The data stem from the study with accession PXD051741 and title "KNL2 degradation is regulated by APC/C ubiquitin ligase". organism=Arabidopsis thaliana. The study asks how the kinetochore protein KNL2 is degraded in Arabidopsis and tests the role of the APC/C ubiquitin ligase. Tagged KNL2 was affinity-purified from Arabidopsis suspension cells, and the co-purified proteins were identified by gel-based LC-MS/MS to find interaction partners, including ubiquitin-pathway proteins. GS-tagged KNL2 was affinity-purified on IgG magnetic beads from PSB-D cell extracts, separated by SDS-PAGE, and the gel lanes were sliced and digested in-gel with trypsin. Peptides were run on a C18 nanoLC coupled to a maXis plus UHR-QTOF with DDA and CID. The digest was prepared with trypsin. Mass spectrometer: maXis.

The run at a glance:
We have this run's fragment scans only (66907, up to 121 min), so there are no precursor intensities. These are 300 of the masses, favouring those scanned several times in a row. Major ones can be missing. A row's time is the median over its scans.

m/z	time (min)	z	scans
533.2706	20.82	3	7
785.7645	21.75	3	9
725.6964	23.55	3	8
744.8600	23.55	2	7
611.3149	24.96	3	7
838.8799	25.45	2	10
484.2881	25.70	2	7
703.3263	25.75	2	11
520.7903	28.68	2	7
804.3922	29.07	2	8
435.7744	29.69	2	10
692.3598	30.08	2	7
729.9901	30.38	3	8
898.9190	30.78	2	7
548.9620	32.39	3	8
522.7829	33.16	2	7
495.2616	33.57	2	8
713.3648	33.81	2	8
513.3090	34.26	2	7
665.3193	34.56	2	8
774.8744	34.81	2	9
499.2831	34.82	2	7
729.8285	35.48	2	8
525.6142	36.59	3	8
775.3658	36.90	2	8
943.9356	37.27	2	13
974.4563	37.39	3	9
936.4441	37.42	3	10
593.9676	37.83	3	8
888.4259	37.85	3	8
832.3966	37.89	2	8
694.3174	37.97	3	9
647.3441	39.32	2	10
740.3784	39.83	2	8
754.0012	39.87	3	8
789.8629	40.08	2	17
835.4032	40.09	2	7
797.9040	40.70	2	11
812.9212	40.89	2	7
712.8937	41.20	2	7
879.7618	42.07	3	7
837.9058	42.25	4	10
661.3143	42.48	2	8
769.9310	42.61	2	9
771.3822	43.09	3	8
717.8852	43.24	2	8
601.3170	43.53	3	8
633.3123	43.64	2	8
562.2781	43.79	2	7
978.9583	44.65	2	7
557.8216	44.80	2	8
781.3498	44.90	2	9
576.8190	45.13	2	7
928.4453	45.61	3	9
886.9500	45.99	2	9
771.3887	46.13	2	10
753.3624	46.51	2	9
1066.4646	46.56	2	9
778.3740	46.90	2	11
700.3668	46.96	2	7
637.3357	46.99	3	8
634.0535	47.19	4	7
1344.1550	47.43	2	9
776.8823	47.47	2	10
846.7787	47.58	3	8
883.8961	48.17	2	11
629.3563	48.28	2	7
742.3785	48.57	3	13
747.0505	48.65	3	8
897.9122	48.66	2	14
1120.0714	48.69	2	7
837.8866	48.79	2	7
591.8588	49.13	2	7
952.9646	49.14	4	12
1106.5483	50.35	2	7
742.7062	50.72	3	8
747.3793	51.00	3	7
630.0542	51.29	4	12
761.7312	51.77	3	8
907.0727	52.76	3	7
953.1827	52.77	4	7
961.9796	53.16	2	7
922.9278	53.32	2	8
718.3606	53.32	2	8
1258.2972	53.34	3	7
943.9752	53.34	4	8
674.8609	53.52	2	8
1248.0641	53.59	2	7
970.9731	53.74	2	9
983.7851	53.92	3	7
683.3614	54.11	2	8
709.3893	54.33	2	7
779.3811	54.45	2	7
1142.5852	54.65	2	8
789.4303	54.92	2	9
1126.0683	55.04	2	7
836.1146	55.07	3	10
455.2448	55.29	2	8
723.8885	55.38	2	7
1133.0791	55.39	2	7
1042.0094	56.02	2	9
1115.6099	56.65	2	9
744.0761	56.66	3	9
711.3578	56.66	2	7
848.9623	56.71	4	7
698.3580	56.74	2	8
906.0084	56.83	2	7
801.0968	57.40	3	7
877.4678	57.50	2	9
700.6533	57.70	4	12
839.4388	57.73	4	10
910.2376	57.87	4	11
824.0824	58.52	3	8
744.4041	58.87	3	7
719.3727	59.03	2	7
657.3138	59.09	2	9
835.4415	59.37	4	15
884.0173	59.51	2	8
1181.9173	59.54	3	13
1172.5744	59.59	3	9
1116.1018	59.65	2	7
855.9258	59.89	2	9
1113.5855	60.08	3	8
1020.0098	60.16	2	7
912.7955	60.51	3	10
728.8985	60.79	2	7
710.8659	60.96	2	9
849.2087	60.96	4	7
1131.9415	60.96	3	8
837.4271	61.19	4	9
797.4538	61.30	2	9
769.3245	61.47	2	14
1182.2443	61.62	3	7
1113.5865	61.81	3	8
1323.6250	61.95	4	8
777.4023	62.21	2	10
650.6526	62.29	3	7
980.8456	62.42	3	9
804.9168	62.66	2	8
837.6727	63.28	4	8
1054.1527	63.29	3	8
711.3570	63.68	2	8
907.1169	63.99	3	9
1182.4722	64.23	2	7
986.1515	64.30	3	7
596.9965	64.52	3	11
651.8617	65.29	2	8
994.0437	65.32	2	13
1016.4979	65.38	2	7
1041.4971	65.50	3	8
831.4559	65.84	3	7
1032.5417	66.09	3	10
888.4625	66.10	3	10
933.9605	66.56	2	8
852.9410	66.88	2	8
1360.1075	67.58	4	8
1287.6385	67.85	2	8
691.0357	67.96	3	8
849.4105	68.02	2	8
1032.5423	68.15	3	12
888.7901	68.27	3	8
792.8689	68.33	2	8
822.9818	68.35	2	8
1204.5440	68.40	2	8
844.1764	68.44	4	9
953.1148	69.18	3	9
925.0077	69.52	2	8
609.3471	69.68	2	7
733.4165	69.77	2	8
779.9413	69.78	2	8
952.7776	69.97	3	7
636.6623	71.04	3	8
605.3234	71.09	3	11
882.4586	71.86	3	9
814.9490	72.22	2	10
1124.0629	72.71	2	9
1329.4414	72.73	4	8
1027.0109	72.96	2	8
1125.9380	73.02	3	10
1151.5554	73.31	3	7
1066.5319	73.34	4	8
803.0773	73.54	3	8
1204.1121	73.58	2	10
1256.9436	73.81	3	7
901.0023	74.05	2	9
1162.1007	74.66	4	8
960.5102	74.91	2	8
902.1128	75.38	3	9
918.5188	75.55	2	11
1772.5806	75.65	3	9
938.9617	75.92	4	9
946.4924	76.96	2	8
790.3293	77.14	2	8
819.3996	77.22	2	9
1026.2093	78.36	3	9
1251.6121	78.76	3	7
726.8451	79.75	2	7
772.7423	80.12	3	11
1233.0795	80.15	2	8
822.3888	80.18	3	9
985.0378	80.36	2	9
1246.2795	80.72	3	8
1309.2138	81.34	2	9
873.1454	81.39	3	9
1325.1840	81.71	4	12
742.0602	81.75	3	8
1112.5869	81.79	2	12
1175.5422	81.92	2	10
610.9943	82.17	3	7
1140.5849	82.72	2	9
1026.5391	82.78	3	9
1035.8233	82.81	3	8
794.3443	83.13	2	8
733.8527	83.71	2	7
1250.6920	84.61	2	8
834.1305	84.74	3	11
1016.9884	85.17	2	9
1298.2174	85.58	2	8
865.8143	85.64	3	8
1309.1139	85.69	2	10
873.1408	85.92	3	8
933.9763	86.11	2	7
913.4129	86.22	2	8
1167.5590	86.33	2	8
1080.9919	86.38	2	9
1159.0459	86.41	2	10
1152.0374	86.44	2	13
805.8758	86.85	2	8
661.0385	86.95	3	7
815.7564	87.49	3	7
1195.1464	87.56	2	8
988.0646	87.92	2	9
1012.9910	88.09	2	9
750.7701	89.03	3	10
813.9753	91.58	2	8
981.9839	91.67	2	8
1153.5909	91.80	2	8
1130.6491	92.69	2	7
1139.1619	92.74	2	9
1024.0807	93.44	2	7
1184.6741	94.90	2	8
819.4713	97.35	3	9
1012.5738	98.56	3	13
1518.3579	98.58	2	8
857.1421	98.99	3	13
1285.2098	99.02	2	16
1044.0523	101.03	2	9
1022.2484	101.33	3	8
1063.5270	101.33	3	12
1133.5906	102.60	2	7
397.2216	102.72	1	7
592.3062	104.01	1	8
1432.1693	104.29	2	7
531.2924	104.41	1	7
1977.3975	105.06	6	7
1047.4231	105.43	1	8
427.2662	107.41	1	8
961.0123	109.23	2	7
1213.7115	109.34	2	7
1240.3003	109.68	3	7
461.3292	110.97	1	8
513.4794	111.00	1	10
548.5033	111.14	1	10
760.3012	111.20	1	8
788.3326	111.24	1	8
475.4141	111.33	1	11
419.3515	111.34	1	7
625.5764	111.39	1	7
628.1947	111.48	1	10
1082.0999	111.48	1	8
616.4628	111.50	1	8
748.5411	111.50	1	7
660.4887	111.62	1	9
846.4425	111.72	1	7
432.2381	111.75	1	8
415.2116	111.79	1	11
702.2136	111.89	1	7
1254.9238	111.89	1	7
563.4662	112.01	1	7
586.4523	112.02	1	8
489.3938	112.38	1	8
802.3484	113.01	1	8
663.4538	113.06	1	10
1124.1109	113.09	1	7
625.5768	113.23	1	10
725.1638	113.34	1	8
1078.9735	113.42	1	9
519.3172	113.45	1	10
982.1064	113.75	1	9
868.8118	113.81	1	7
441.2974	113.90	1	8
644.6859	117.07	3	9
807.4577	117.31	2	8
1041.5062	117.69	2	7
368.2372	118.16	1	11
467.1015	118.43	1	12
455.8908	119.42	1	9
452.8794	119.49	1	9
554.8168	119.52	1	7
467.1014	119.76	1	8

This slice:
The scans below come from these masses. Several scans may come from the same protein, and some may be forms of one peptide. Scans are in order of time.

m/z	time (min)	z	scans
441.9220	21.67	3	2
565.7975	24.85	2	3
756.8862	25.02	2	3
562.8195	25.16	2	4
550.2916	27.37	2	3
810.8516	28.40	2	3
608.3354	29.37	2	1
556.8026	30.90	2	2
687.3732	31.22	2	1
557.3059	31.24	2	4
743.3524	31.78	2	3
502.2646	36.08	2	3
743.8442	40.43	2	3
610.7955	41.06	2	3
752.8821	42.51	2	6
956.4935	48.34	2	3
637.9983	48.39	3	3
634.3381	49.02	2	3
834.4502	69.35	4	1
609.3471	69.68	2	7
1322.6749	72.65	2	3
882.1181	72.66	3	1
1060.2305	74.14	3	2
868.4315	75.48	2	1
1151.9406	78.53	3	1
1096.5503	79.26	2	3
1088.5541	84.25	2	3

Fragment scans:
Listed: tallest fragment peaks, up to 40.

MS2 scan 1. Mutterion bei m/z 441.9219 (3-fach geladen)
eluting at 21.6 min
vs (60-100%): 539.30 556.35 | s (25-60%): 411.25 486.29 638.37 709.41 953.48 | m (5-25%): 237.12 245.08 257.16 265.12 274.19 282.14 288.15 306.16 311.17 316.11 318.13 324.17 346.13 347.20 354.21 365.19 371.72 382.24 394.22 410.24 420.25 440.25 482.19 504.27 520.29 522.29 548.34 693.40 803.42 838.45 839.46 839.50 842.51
Match: IIEEPQKPIEK - high, 90%
From: Methyltransferase type 12 domain-containing protein (AN1_LOCUS9013, A0A654EXF8)
Explained peaks: y4 = 486.29, y6²⁺ = 371.72, y7 = 839.50, y7²⁺ = 420.25, y7-H2O²⁺ = 411.25

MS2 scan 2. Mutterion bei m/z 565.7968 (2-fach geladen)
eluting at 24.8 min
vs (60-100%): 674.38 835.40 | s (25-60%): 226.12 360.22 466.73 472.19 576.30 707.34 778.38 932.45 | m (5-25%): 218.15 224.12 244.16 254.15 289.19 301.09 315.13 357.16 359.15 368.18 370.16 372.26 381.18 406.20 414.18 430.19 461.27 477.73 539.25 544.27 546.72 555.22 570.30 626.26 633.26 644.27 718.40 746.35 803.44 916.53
Match: VVPGAMDTAAAK - very high, 99%
From: Glycerol-3-phosphate dehydrogenase SDP6, mitochondrial (SDP6, Q9SS48)
Explained peaks: y2 = 218.15, y3 = 289.19, y4 = 360.22, y5 = 461.27, y6 = 576.30, y7 = 707.34, y8 = 778.38, y9 = 835.40, y10 = 932.45, y10²⁺ = 466.73, PGA internal = 226.12, PGAM internal = 357.16, DTAA internal = 359.15, PGAMD internal = 472.19

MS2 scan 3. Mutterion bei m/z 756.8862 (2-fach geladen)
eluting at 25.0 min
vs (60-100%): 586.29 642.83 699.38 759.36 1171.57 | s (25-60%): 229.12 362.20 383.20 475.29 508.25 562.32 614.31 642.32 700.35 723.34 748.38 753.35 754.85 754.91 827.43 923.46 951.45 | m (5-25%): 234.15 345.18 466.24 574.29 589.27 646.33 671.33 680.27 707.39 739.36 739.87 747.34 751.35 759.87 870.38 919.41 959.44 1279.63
Match: LDISEQQHSIQSK - very high, 99%
From: Methyltransferase type 12 domain-containing protein (AN1_LOCUS9013, A0A654EXF8)
Explained peaks: y2 = 234.15, y3 = 362.20, y4 = 475.29, y5 = 562.32, y6 = 699.38, y7 = 827.43, y10 = 1171.57, y10²⁺ = 586.29, y11²⁺ = 642.83, y12²⁺ = 700.35, b2 = 229.12, b8 = 951.45, b11 = 1279.63, y3-NH3 = 345.18, prec-NH3²⁺ = 748.38, QHSI internal = 466.24

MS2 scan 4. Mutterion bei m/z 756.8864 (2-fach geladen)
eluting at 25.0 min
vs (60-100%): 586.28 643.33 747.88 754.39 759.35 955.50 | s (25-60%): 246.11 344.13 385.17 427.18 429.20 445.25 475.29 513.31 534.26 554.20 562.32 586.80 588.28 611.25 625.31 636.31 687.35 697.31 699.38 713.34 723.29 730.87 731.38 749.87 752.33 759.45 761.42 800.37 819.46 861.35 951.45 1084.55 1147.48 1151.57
The same precursor as scan 3 and at about the same time. Shared peaks include that scan's b8, y4, y5, y6 and y10²⁺.
Match: LDISEQQHSIQSK - very high, 99%
From: Methyltransferase type 12 domain-containing protein (AN1_LOCUS9013, A0A654EXF8)
Explained peaks: y4 = 475.29, y5 = 562.32, y6 = 699.38, y8 = 955.50, y9 = 1084.55, y10²⁺ = 586.28, b8 = 951.45, b10 = 1151.57, y9-NH3²⁺ = 534.26, prec-H2O²⁺ = 747.88

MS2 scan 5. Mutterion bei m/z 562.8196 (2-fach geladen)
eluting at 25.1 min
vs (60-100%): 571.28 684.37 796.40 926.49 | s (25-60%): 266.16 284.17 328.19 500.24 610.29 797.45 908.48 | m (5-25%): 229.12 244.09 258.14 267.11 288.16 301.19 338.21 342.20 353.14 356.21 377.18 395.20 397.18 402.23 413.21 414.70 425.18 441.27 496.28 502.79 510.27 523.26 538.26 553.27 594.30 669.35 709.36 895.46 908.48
Match: VVEILASEHK - very high, 99%
From: Glycerol-3-phosphate dehydrogenase SDP6, mitochondrial (SDP6, Q9SS48)
Explained peaks: y2 = 284.17, y3 = 413.21, y4 = 500.24, y5 = 571.28, y6 = 684.37, y7 = 797.45, y8 = 926.49, b3 = 328.19, b4 = 441.27, y2-H2O = 266.16, y3-H2O = 395.20, y5-H2O = 553.27, y8-H2O = 908.48, VE internal = 229.12, EH internal = 267.11, EIL-H2O internal = 338.21, VEI internal = 342.20, EIL internal = 356.21, ASEH internal = 425.18
Probable co-eluting peptide: EPVSVSGGYAR [z=2] - y5 = 523.26, y6 = 610.29, y7 = 709.36, y8 = 796.40, y9 = 895.46

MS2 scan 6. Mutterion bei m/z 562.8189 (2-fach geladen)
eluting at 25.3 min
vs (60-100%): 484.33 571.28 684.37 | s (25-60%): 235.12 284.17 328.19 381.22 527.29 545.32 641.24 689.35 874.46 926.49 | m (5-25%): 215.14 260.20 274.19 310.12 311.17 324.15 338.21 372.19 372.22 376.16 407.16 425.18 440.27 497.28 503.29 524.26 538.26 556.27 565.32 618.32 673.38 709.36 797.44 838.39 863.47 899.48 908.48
Same precursor as scan 5 and at about the same time. The peaks in common include that scan's b3, y2, y5, y6, y7 and y8.
Match: VVEILASEHK - very high, 99%
From: Glycerol-3-phosphate dehydrogenase SDP6, mitochondrial (SDP6, Q9SS48)
Explained peaks: y2 = 284.17, y5 = 571.28, y6 = 684.37, y7 = 797.44, y8 = 926.49, b3 = 328.19, y8-H2O = 908.48, ASEH internal = 425.18

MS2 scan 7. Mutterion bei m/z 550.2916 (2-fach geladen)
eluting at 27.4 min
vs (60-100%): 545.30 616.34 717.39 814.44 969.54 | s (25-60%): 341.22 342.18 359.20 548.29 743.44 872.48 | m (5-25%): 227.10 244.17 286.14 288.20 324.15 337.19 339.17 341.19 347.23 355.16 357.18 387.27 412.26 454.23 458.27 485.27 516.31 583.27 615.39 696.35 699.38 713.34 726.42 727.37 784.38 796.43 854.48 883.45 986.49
Match: LGDPTASVPSR - very high, 99%
From: Glycerol-3-phosphate dehydrogenase SDP6, mitochondrial (SDP6, Q9SS48)
Explained peaks: y3 = 359.20, y4 = 458.27, y5 = 545.30, y6 = 616.34, y7 = 717.39, y8 = 814.44, y10 = 986.49, b3 = 286.14, y3-NH3 = 342.18, y7-H2O = 699.38, y8-H2O = 796.43, PTAS internal = 357.18

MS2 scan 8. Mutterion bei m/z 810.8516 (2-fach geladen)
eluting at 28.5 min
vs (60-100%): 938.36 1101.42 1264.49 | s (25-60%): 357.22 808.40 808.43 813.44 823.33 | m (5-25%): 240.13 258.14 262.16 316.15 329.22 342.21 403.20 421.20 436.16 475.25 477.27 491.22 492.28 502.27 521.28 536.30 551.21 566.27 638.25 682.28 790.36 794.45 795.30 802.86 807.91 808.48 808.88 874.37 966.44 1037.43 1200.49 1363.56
Match: GTVVYYDGQM[Oxidation]NDSR - very high, 99%
From: Glycerol-3-phosphate dehydrogenase SDP6, mitochondrial (SDP6, Q9SS48)
Explained peaks: y4 = 491.22, y5 = 638.25, y7 = 823.33, y8 = 938.36, y9 = 1101.42, y9²⁺ = 551.21, y10 = 1264.49, y11 = 1363.56, y11²⁺ = 682.28, b3 = 258.14, b4 = 357.22, y8-CH4SO = 874.37, y9-CH4SO = 1037.43, y10-CH4SO = 1200.49, b3-H2O = 240.13, b5-H2O = 502.27, a4 = 329.22

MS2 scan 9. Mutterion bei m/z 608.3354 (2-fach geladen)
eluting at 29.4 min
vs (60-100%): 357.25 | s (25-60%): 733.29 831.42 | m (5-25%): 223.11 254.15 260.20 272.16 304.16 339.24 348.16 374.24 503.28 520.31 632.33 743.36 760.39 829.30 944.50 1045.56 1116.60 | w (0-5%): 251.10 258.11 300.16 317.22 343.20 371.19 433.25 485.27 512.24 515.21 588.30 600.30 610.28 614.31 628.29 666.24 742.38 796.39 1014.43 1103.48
Match: VATIAQEEGLGK - very high, 99%
From: Glycerol-3-phosphate dehydrogenase SDP6, mitochondrial (SDP6, Q9SS48)
Explained peaks: y3 = 317.22, y4 = 374.24, y5 = 503.28, y6 = 632.33, y7 = 760.39, y8 = 831.42, y9 = 944.50, y10 = 1045.56, y11 = 1116.60, b3 = 272.16, y5-H2O = 485.27, y6-H2O = 614.31, y7-H2O = 742.38, y7-NH3 = 743.36, b3-H2O = 254.15
Probable co-eluting peptide: IGEAIPGC[Carbamidomethyl]DER [z=2] - b3 = 300.16, y2 = 304.16, b4 = 371.19, y6 = 733.29, y10 = 1103.48

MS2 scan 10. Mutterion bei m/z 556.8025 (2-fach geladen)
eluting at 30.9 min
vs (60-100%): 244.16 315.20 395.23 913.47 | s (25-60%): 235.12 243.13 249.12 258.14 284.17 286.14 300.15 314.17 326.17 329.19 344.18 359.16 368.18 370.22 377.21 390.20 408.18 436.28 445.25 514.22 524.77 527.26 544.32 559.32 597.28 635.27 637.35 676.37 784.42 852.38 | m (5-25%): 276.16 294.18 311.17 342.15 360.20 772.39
Match: AKEFLETFK - very high, 99%
From: Glycerol-3-phosphate dehydrogenase SDP6, mitochondrial (SDP6, Q9SS48)
Explained peaks: y2 = 294.18, y3 = 395.23, y5 = 637.35, y6 = 784.42, y7 = 913.47, b3 = 329.19, y3-H2O = 377.21, b3-H2O = 311.17, EFL internal = 390.20

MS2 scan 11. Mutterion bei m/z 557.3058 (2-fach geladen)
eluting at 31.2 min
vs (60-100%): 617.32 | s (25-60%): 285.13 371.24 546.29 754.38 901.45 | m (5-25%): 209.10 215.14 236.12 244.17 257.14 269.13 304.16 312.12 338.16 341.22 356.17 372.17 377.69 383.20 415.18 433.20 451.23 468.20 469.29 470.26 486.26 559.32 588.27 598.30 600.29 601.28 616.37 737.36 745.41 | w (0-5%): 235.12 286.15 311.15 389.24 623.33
Match: LVFHALEER - very high, 99%
From: Glycerol-3-phosphate dehydrogenase SDP6, mitochondrial (SDP6, Q9SS48)
Explained peaks: y2 = 304.16, y3 = 433.20, y4 = 546.29, y5 = 617.32, y6 = 754.38, y6²⁺ = 377.69, y7 = 901.45, y7²⁺ = 451.23, y2-H2O = 286.15, y5-NH3 = 600.29, y6-NH3 = 737.36, HA internal = 209.10, FH-CO internal = 257.14, FH internal = 285.13, FHA internal = 356.17

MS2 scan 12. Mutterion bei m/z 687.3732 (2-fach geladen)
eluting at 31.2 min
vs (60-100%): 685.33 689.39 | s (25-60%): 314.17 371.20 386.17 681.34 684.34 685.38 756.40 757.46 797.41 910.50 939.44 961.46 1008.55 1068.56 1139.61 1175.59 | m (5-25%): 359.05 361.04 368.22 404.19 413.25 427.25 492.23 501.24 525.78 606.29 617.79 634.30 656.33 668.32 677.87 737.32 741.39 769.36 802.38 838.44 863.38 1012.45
Match: RVDEPSLLSAASK isolated at M+1 - high, 90%
From: Methyltransferase type 12 domain-containing protein (AN1_LOCUS9013, A0A654EXF8)
Explained peaks: b3 = 371.20, b6 = 684.34, b7 = 797.41, b8 = 910.50, b10 = 1068.56, b11 = 1139.61, b10-H2O²⁺ = 525.78, a6 = 656.33, prec-H2O²⁺ = 677.87

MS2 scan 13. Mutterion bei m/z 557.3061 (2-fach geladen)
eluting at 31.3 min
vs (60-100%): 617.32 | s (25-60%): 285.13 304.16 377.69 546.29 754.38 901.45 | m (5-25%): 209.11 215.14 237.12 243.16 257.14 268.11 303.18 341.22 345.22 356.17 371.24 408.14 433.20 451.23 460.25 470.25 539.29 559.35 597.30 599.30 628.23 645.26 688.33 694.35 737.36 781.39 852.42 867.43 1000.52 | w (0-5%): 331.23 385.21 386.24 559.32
Same precursor as scan 11 and at about the same time. Recurring here: scan 11's y2, y3, y4, y5, y6, y6²⁺, y7 and y7²⁺.
Match: LVFHALEER - very high, 99%
From: Glycerol-3-phosphate dehydrogenase SDP6, mitochondrial (SDP6, Q9SS48)
Explained peaks: y2 = 304.16, y3 = 433.20, y4 = 546.29, y5 = 617.32, y6 = 754.38, y6²⁺ = 377.69, y7 = 901.45, y7²⁺ = 451.23, y8 = 1000.52, b8²⁺ = 470.25, y6-NH3 = 737.36, HA internal = 209.11, FH internal = 285.13, FHA internal = 356.17

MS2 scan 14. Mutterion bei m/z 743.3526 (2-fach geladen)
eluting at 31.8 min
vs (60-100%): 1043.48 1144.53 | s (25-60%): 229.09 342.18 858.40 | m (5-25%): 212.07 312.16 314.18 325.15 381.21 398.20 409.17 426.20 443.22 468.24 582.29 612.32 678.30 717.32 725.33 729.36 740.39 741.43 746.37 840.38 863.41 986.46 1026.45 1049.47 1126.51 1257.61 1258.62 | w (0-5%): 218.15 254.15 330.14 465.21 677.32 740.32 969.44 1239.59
Match: NNLTGQEFNSYAK - very high, 99%
From: Glycerol-3-phosphate dehydrogenase SDP6, mitochondrial (SDP6, Q9SS48)
Explained peaks: y2 = 218.15, y3 = 381.21, y4 = 468.24, y5 = 582.29, y6 = 729.36, y7 = 858.40, y8 = 986.46, y9 = 1043.48, y10 = 1144.53, y11 = 1257.61, b2 = 229.09, b3 = 342.18, b4 = 443.22, y7-H2O = 840.38, y8-NH3 = 969.44, y9-NH3 = 1026.45, y10-H2O = 1126.51, y11-H2O = 1239.59, y12-H2O²⁺ = 677.32, b2-NH3 = 212.07, b3-NH3 = 325.15, b4-NH3 = 426.20, b7-NH3 = 740.32, a3 = 314.18, y11 isotope = 1258.62

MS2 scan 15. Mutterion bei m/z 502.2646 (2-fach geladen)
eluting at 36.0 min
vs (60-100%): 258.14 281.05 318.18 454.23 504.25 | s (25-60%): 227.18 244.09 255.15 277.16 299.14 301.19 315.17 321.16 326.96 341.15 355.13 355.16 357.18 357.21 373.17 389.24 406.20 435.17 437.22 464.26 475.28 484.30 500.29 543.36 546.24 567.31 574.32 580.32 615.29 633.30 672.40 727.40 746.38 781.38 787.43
Match: TGVLEWGNK - very high, 99%
From: Methyltransferase type 12 domain-containing protein (AN1_LOCUS9013, A0A654EXF8)
Explained peaks: y3 = 318.18, y4 = 504.25, y5 = 633.30, y6 = 746.38, b3 = 258.14, y5-H2O = 615.29

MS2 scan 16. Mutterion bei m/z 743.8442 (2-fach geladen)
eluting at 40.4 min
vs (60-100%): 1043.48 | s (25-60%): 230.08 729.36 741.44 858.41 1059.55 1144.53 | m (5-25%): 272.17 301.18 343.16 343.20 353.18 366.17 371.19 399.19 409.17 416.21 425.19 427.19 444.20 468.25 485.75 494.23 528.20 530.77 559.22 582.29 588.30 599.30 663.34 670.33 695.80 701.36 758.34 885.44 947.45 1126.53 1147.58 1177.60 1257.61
Against scan 14, the neutral mass is about 0.98 Da heavier. Shared peaks include scan 14's y4, y5, y6, y7, y9, y10 and y11. Moved by the same mass: that scan's b2 to 230.08, b3 to 343.16, b4 to 444.20.
Match: NN[Deamidated]LTGQEFNSYAK - moderate, 70%; else N[Deamidated]NLTGQEFNSYAK - very low, 30%
From: Glycerol-3-phosphate dehydrogenase SDP6, mitochondrial (SDP6, Q9SS48)
Explained peaks (best match): y4 = 468.25, y5 = 582.29, y6 = 729.36, y7 = 858.41, y9 = 1043.48, y10 = 1144.53, y11 = 1257.61, b2 = 230.08, b3 = 343.16, b4 = 444.20, b7 = 758.34, y10-H2O = 1126.53, b4-NH3 = 427.19

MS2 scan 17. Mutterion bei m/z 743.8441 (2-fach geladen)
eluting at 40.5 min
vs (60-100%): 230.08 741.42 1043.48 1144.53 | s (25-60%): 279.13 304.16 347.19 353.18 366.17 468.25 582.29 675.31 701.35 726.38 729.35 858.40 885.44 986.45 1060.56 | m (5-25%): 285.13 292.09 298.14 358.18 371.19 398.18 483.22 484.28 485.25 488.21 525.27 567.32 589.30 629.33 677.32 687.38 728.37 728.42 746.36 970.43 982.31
Relative to scan 14, the neutral mass is about 0.98 Da heavier. Recurring here: that scan's y4, y5, y6, y7, y8, y9 and y10. Moved by the same mass: scan 14's b2 to 230.08.
Match: NN[Deamidated]LTGQEFNSYAK - low, 50%; else N[Deamidated]NLTGQEFNSYAK - low, 50%
From: Glycerol-3-phosphate dehydrogenase SDP6, mitochondrial (SDP6, Q9SS48)
Explained peaks (best match): y4 = 468.25, y5 = 582.29, y6 = 729.35, y7 = 858.40, y8 = 986.45, y9 = 1043.48, y10 = 1144.53, b2 = 230.08, b5-H2O = 483.22

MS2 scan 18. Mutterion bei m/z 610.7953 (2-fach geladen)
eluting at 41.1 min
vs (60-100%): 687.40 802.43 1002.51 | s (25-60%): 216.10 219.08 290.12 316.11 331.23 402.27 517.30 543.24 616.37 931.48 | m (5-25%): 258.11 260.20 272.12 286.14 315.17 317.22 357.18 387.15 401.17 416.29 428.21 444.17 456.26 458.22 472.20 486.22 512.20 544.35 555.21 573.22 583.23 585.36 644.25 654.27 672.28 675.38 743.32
Match: SMAEDAVDAAIK - very high, 99%
From: Glycerol-3-phosphate dehydrogenase SDP6, mitochondrial (SDP6, Q9SS48)
Explained peaks: y2 = 260.20, y3 = 331.23, y4 = 402.27, y5 = 517.30, y6 = 616.37, y7 = 687.40, y8 = 802.43, y9 = 931.48, y10 = 1002.51, b2 = 219.08, b3 = 290.12, DAA internal = 258.11, DAV internal = 286.14, AED internal = 316.11, AVDA internal = 357.18, AEDA internal = 387.15, DAVD internal = 401.17

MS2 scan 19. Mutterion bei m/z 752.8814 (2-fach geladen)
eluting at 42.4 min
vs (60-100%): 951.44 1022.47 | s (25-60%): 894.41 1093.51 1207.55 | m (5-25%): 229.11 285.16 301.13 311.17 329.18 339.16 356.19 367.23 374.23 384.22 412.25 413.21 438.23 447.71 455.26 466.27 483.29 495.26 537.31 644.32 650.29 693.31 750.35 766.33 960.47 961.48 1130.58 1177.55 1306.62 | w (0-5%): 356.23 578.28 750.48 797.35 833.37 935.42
Match: VVVNAAGPFC[Carbamidomethyl]DSIR - very high, 99%
From: Glycerol-3-phosphate dehydrogenase SDP6, mitochondrial (SDP6, Q9SS48)
Explained peaks: y5 = 650.29, y6 = 797.35, y7 = 894.41, y7²⁺ = 447.71, y8 = 951.44, y9 = 1022.47, y10 = 1093.51, y11 = 1207.55, y12 = 1306.62, b4 = 412.25, b5 = 483.29, b5-NH3 = 466.27, b6-NH3 = 537.31, VNA internal = 285.16, VNAA internal = 356.19, VVNA internal = 384.22

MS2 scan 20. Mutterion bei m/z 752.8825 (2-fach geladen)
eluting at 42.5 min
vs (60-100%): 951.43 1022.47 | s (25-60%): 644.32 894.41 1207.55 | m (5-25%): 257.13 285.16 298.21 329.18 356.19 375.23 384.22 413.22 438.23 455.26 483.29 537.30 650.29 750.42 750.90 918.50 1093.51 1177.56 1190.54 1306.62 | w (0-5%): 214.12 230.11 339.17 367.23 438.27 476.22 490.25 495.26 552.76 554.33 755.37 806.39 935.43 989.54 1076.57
Same precursor as scan 19 and at about the same time. Recurring here: that scan's b5, y5, y7, y8, y9, y10, y11 and y12.
Match: VVVNAAGPFC[Carbamidomethyl]DSIR - very high, 99%
From: Glycerol-3-phosphate dehydrogenase SDP6, mitochondrial (SDP6, Q9SS48)
Explained peaks: y3 = 375.23, y5 = 650.29, y7 = 894.41, y8 = 951.43, y8²⁺ = 476.22, y9 = 1022.47, y10 = 1093.51, y11 = 1207.55, y12 = 1306.62, b3 = 298.21, b5 = 483.29, b6 = 554.33, b6-NH3 = 537.30, VN internal = 214.12, VNA internal = 285.16, VNAA internal = 356.19, VVNA internal = 384.22

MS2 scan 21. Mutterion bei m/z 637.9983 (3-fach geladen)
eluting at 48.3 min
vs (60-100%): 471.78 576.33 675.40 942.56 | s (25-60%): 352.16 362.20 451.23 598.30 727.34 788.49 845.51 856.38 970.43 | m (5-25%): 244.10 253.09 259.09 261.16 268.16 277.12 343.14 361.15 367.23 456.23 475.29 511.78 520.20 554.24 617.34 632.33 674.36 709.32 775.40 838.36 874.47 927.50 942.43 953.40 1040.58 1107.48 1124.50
Match: DHVVFEENPGLVTITGGK - very high, 99%
From: Glycerol-3-phosphate dehydrogenase SDP6, mitochondrial (SDP6, Q9SS48)
Explained peaks: y3 = 261.16, y4 = 362.20, y5 = 475.29, y6 = 576.33, y7 = 675.40, y8 = 788.49, y9 = 845.51, y10 = 942.56, y10²⁺ = 471.78, b2 = 253.09, b3 = 352.16, b4 = 451.23, b5 = 598.30, b6 = 727.34, b7 = 856.38, b8 = 970.43, b10 = 1124.50, b7-H2O = 838.36, b8-NH3 = 953.40, b10-NH3 = 1107.48, b10-NH3²⁺ = 554.24, a8 = 942.43, prec-NH3³⁺ = 632.33, PGL internal = 268.16, FE internal = 277.12, PGLV internal = 367.23, FEEN internal = 520.20

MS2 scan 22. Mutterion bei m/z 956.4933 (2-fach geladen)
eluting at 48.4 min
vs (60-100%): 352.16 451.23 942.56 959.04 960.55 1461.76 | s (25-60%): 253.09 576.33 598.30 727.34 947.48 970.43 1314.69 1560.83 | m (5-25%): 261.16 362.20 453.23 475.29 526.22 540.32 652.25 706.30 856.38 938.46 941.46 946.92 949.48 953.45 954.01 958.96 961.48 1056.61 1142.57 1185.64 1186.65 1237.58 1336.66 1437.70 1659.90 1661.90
Same neutral mass as scan 21, at another charge and at about the same time. Shared peaks include scan 21's b6, b7, b8, y3, y4, y5, y6 and y10.
Match: DHVVFEENPGLVTITGGK - very high, 99%
From: Glycerol-3-phosphate dehydrogenase SDP6, mitochondrial (SDP6, Q9SS48)
Explained peaks: y3 = 261.16, y4 = 362.20, y5 = 475.29, y6 = 576.33, y10 = 942.56, y11 = 1056.61, y12 = 1185.64, y13 = 1314.69, y14 = 1461.76, y15 = 1560.83, y16 = 1659.90, b2 = 253.09, b3 = 352.16, b4 = 451.23, b5 = 598.30, b6 = 727.34, b7 = 856.38, b8 = 970.43, b11 = 1237.58, b12 = 1336.66, b13 = 1437.70, prec-H2O²⁺ = 947.48, y12 isotope = 1186.65

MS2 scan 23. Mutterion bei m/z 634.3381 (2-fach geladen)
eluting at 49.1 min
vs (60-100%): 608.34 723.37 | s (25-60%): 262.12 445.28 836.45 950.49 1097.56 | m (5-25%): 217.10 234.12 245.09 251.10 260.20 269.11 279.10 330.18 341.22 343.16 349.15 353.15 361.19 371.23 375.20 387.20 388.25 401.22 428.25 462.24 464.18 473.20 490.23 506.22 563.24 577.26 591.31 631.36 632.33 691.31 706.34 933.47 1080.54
Match: AVFNLDYGQLK - very high, 99%
From: Glycerol-3-phosphate dehydrogenase SDP6, mitochondrial (SDP6, Q9SS48)
Explained peaks: y2 = 260.20, y3 = 388.25, y4 = 445.28, y5 = 608.34, y6 = 723.37, y7 = 836.45, y8 = 950.49, y9 = 1097.56, y3-NH3 = 371.23, y4-NH3 = 428.25, y5-NH3 = 591.31, y6-NH3 = 706.34, y8-NH3 = 933.47, y9-NH3 = 1080.54, FN-CO internal = 234.12, DY-CO internal = 251.10, FN internal = 262.12, DY internal = 279.10, NLD internal = 343.16, YGQ internal = 349.15, VFN internal = 361.19, FNL internal = 375.20, YGQL internal = 462.24, DYGQ internal = 464.18, FNLD internal = 490.23, NLDY internal = 506.22

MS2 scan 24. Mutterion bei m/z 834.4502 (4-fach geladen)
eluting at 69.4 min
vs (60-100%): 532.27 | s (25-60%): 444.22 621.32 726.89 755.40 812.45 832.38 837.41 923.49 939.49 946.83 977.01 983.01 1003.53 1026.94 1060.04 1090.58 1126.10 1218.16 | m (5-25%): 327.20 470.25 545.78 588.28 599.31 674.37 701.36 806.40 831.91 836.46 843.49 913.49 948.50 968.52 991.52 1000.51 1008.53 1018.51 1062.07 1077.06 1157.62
Match: LNVGLAC[Carbamidomethyl]TAALAGAAVLNHAEVVSLITDDATKR - low, 60%
From: Glycerol-3-phosphate dehydrogenase SDP6, mitochondrial (SDP6, Q9SS48), if the peptide is right
Explained peaks: y7 = 806.40, y20²⁺ = 1062.07, y21²⁺ = 1090.58, y22²⁺ = 1126.10, y24²⁺ = 1218.16, y28³⁺ = 946.83, y30³⁺ = 1003.53, b3 = 327.20, b21-H2O²⁺ = 1000.51

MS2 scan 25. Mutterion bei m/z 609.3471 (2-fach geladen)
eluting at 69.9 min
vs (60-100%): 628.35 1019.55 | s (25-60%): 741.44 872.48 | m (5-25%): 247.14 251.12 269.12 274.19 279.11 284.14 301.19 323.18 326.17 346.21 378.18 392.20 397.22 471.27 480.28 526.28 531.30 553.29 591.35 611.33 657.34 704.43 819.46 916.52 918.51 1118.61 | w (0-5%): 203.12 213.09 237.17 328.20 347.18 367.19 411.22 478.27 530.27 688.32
Match: VVFMLPWLGR - very high, 99%
From: Glycerol-3-phosphate dehydrogenase SDP6, mitochondrial (SDP6, Q9SS48)
Explained peaks: y4 = 531.30, y5 = 628.35, y6 = 741.44, y7 = 872.48, y8 = 1019.55, y9 = 1118.61, b3 = 346.21, y5-NH3 = 611.33, b3-H2O = 328.20, VF internal = 247.14, FM-CO internal = 251.12, FM internal = 279.11, PW internal = 284.14, VFM internal = 378.18, FML internal = 392.20, LPW internal = 397.22

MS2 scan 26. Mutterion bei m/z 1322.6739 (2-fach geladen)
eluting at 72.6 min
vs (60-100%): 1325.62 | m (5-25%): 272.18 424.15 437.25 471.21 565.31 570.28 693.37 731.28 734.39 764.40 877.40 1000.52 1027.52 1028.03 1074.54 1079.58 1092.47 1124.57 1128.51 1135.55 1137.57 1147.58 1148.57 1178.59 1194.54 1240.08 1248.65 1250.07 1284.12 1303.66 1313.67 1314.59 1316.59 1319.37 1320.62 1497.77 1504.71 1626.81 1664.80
Match: LQLLGSYGWEPSSFTTLAQQYVR - high, 90%
From: Glycerol-3-phosphate dehydrogenase SDP6, mitochondrial (SDP6, Q9SS48)
Explained peaks: y3 = 437.25, y4 = 565.31, y5 = 693.37, y6 = 764.40, y9 = 1079.58, y11 = 1313.67, y13 = 1497.77, y14 = 1626.81, b10 = 1147.58, b9-H2O = 1000.52

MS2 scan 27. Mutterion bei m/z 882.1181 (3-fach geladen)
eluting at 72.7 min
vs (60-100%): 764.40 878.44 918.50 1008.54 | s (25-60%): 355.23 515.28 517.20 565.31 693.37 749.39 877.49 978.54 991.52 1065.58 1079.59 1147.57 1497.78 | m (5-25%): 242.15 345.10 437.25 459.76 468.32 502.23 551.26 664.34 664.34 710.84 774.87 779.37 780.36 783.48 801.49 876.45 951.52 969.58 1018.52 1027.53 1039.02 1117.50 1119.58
Same neutral mass as scan 26, in a different charge state and at about the same time. The peaks in common include scan 26's b10, y3, y4, y5, y6, y9 and y13.
Match: LQLLGSYGWEPSSFTTLAQQYVR - very high, 99%
From: Glycerol-3-phosphate dehydrogenase SDP6, mitochondrial (SDP6, Q9SS48)
Explained peaks: y3 = 437.25, y4 = 565.31, y5 = 693.37, y6 = 764.40, y7 = 877.49, y8 = 978.54, y9 = 1079.59, y13 = 1497.78, y13²⁺ = 749.39, b2 = 242.15, b3 = 355.23, b4 = 468.32, b9 = 1018.52, b10 = 1147.57, a10 = 1119.58, prec-NH3³⁺ = 876.45

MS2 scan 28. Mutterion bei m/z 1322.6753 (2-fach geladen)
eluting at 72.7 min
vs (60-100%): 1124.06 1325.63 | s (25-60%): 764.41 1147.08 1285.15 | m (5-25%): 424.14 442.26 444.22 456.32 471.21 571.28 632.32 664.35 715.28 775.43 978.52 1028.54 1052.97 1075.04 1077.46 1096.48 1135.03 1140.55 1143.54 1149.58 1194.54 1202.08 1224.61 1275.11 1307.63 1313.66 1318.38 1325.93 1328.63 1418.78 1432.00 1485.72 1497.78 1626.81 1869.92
Same precursor as scan 26 and at about the same time. Recurring here: scan 26's y6, y11, y13 and y14.
Match: LQLLGSYGWEPSSFTTLAQQYVR - high, 90%
From: Glycerol-3-phosphate dehydrogenase SDP6, mitochondrial (SDP6, Q9SS48)
Explained peaks: y6 = 764.41, y8 = 978.52, y11 = 1313.66, y13 = 1497.78, y14 = 1626.81, y16 = 1869.92, y21²⁺ = 1202.08, b7 = 775.43

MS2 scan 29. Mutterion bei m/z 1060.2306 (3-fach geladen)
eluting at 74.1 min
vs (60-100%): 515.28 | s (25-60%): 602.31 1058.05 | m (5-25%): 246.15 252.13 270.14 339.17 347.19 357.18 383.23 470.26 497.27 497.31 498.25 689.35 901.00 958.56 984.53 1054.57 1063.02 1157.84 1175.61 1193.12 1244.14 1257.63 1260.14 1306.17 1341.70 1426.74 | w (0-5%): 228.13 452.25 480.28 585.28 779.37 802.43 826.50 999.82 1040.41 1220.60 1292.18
Match: LNVGLAC[Carbamidomethyl]TAALAGAAVLNHAEVVSLITDDATK - low, 60%
From: Glycerol-3-phosphate dehydrogenase SDP6, mitochondrial (SDP6, Q9SS48), if the peptide is right
Explained peaks: y26²⁺ = 1306.17, y27²⁺ = 1341.70, y29²⁺ = 1426.74, b2 = 228.13, b5 = 497.31, b5-NH3 = 480.28

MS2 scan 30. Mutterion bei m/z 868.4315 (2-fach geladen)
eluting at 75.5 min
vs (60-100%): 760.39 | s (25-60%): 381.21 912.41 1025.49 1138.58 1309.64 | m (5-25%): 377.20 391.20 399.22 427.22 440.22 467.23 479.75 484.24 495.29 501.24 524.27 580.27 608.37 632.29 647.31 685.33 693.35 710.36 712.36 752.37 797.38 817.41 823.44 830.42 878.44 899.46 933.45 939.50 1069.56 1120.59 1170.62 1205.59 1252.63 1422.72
Match: ESPIGNIIDSWFTEK - very high, 99%
From: Methyltransferase type 12 domain-containing protein (AN1_LOCUS9013, A0A654EXF8)
Explained peaks: y3 = 377.20, y4 = 524.27, y5 = 710.36, y6 = 797.38, y7 = 912.41, y8 = 1025.49, y9 = 1138.58, y10 = 1252.63, y11 = 1309.64, y12 = 1422.72, y13²⁺ = 760.39, b4 = 427.22, b5 = 484.24, b6-H2O = 580.27, b7-H2O = 693.35, a4 = 399.22, PIGNI internal = 495.29
Probable co-eluting peptide: EASIYTGITIAEYFR [z=2] - y5 = 685.33, y7 = 899.46, y9 = 1069.56, b11 = 1120.59, y10 = 1170.62

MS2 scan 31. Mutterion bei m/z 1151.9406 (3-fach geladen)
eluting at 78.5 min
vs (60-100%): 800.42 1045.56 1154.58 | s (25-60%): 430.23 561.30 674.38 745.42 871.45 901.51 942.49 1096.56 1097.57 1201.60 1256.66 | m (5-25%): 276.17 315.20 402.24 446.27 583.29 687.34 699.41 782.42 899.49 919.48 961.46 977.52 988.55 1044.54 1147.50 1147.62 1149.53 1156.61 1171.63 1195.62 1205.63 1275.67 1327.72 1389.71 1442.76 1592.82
Match: SAQESALIAATASDPLDVLVIGGGATGSGVALDAVTR - high, 90%
From: Glycerol-3-phosphate dehydrogenase SDP6, mitochondrial (SDP6, Q9SS48)
Explained peaks: y2 = 276.17, y4 = 446.27, y5 = 561.30, y6 = 674.38, y7 = 745.42, y9 = 901.51, y10 = 988.55, y11 = 1045.56, y27²⁺ = 1256.66, y29²⁺ = 1327.72, b7 = 687.34, b8 = 800.42, b9 = 871.45, b10 = 942.49, b13 = 1201.60, b8-H2O = 782.42, b12-H2O = 1096.56, b12-NH3 = 1097.57

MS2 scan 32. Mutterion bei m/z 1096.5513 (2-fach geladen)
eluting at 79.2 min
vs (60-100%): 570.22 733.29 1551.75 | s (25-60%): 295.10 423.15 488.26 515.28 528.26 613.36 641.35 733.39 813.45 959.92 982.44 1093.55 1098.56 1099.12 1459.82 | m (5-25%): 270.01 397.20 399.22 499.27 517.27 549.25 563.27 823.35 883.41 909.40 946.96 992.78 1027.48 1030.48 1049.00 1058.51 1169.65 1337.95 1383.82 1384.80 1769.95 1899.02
Match: DLVAEIPSSALHILYFQM[Oxidation]E - high, 90%
From: Methyltransferase type 12 domain-containing protein (AN1_LOCUS9013, A0A654EXF8)
Explained peaks: y2 = 295.10, y3 = 423.15, y4 = 570.22, y5 = 733.29, y13 = 1551.75, b4 = 399.22, b5 = 528.26, b6 = 641.35, b14 = 1459.82, b16 = 1769.95, a6 = 613.36

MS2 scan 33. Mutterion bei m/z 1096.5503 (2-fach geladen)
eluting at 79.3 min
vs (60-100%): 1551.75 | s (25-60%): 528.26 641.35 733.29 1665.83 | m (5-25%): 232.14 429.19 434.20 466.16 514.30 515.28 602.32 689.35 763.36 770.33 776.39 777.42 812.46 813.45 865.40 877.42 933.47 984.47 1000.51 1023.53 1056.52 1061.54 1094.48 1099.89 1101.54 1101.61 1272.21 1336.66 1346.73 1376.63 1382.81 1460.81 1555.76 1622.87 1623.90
The same precursor as scan 32 and at about the same time. Recurring here: that scan's b5, b6, y5 and y13.
Match: DLVAEIPSSALHILYFQM[Oxidation]E - high, 90%
From: Methyltransferase type 12 domain-containing protein (AN1_LOCUS9013, A0A654EXF8)
Explained peaks: y5 = 733.29, y13 = 1551.75, y13²⁺ = 776.39, b5 = 528.26, b6 = 641.35, b13 = 1346.73, b15 = 1622.87

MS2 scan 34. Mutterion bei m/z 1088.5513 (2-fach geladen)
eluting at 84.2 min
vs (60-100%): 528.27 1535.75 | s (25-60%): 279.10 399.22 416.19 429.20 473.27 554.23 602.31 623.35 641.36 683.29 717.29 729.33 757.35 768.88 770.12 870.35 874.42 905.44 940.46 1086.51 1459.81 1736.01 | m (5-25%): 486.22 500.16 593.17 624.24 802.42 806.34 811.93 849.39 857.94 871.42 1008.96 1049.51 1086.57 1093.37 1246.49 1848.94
Compared with scan 33, the neutral mass is about 16.00 Da lighter. Recurring here: scan 33's b5 and b6. Moved by the same mass: that scan's y5 to 717.29, y13 to 1535.75.
Match: DLVAEIPSSALHILYFQME - high, 90%
From: Methyltransferase type 12 domain-containing protein (AN1_LOCUS9013, A0A654EXF8)
Explained peaks: y2 = 279.10, y4 = 554.23, y5 = 717.29, y13 = 1535.75, y16 = 1848.94, b4 = 399.22, b5 = 528.27, b6 = 641.36, b14 = 1459.81, b15²⁺ = 811.93, b6-H2O = 623.35

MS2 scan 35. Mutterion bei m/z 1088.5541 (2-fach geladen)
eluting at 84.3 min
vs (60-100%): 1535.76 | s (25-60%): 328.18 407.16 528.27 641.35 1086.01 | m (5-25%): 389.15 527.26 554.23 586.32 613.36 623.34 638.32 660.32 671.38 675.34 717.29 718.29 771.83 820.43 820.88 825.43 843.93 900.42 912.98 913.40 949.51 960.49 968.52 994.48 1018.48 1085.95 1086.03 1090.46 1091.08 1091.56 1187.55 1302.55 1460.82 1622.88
The same precursor as scan 34 and at about the same time. The peaks in common include that scan's b5, b6, y4, y5 and y13.
Match: DLVAEIPSSALHILYFQME - high, 90%
From: Methyltransferase type 12 domain-containing protein (AN1_LOCUS9013, A0A654EXF8)
Explained peaks: y3 = 407.16, y4 = 554.23, y5 = 717.29, y13 = 1535.76, b3 = 328.18, b5 = 528.27, b6 = 641.35, b8 = 825.43, b15 = 1622.88, b17²⁺ = 949.51, y3-H2O = 389.15, b6-H2O = 623.34, a6 = 613.36

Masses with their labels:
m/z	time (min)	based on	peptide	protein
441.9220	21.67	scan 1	IIEEPQKPIEK	Methyltransferase type 12 domain-containing protein (A0A654EXF8)
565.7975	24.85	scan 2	VVPGAMDTAAAK	SDP6
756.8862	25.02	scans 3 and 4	LDISEQQHSIQSK	Methyltransferase type 12 domain-containing protein (A0A654EXF8)
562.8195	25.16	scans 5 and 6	VVEILASEHK	SDP6
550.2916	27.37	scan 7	LGDPTASVPSR	SDP6
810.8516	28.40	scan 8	GTVVYYDGQM[Oxidation]NDSR	SDP6
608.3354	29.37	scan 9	VATIAQEEGLGK	SDP6
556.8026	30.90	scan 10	AKEFLETFK	SDP6
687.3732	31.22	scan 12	RVDEPSLLSAASK isolated at M+1	Methyltransferase type 12 domain-containing protein (A0A654EXF8)
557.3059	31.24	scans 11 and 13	LVFHALEER	SDP6
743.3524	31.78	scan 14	NNLTGQEFNSYAK	SDP6
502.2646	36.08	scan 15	TGVLEWGNK	Methyltransferase type 12 domain-containing protein (A0A654EXF8)
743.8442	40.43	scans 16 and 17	NN[Deamidated]LTGQEFNSYAK (site uncertain)	SDP6
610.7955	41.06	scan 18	SMAEDAVDAAIK	SDP6
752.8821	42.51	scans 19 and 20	VVVNAAGPFC[Carbamidomethyl]DSIR	SDP6
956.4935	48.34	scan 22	DHVVFEENPGLVTITGGK	SDP6
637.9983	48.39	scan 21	DHVVFEENPGLVTITGGK	SDP6
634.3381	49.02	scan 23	AVFNLDYGQLK	SDP6
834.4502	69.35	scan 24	LNVGLAC[Carbamidomethyl]TAALAGAAVLNHAEVVSLITDDATKR (uncertain)	SDP6, if the peptide is right
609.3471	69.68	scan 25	VVFMLPWLGR	SDP6
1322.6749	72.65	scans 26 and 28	LQLLGSYGWEPSSFTTLAQQYVR	SDP6
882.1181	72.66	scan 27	LQLLGSYGWEPSSFTTLAQQYVR	SDP6
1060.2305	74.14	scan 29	LNVGLAC[Carbamidomethyl]TAALAGAAVLNHAEVVSLITDDATK (uncertain)	SDP6, if the peptide is right
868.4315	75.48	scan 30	ESPIGNIIDSWFTEK	Methyltransferase type 12 domain-containing protein (A0A654EXF8)
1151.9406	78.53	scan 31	SAQESALIAATASDPLDVLVIGGGATGSGVALDAVTR	SDP6
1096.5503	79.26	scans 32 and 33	DLVAEIPSSALHILYFQM[Oxidation]E	Methyltransferase type 12 domain-containing protein (A0A654EXF8)
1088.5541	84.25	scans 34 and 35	DLVAEIPSSALHILYFQME	Methyltransferase type 12 domain-containing protein (A0A654EXF8)

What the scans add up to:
- Scans 1, 3, 4, 12, 15, 30, 32, 33, 34 and 35: 6 peptides of Methyltransferase type 12 domain-containing protein (AN1_LOCUS9013, A0A654EXF8). These scans cover residues 7-17, 280-292, 434-442, 506-518 and 533-566 of its 566 residues.
- Scans 2, 5, 6, 7, 8, 9, 10, 11, 13, 14, 16, 17, 18, 19, 20, 21, 22, 23, 25, 26, 27, 28 and 31: 15 peptides of Glycerol-3-phosphate dehydrogenase SDP6, mitochondrial (SDP6, Q9SS48). These scans cover residues 48-95, 129-148, 222-235, 276-302, 344-353, 421-438, 444-455, 470-492, 501-512, 525-536, 586-595 and 608-616 of its 629 residues. Scans 24 and 29 may belong here too.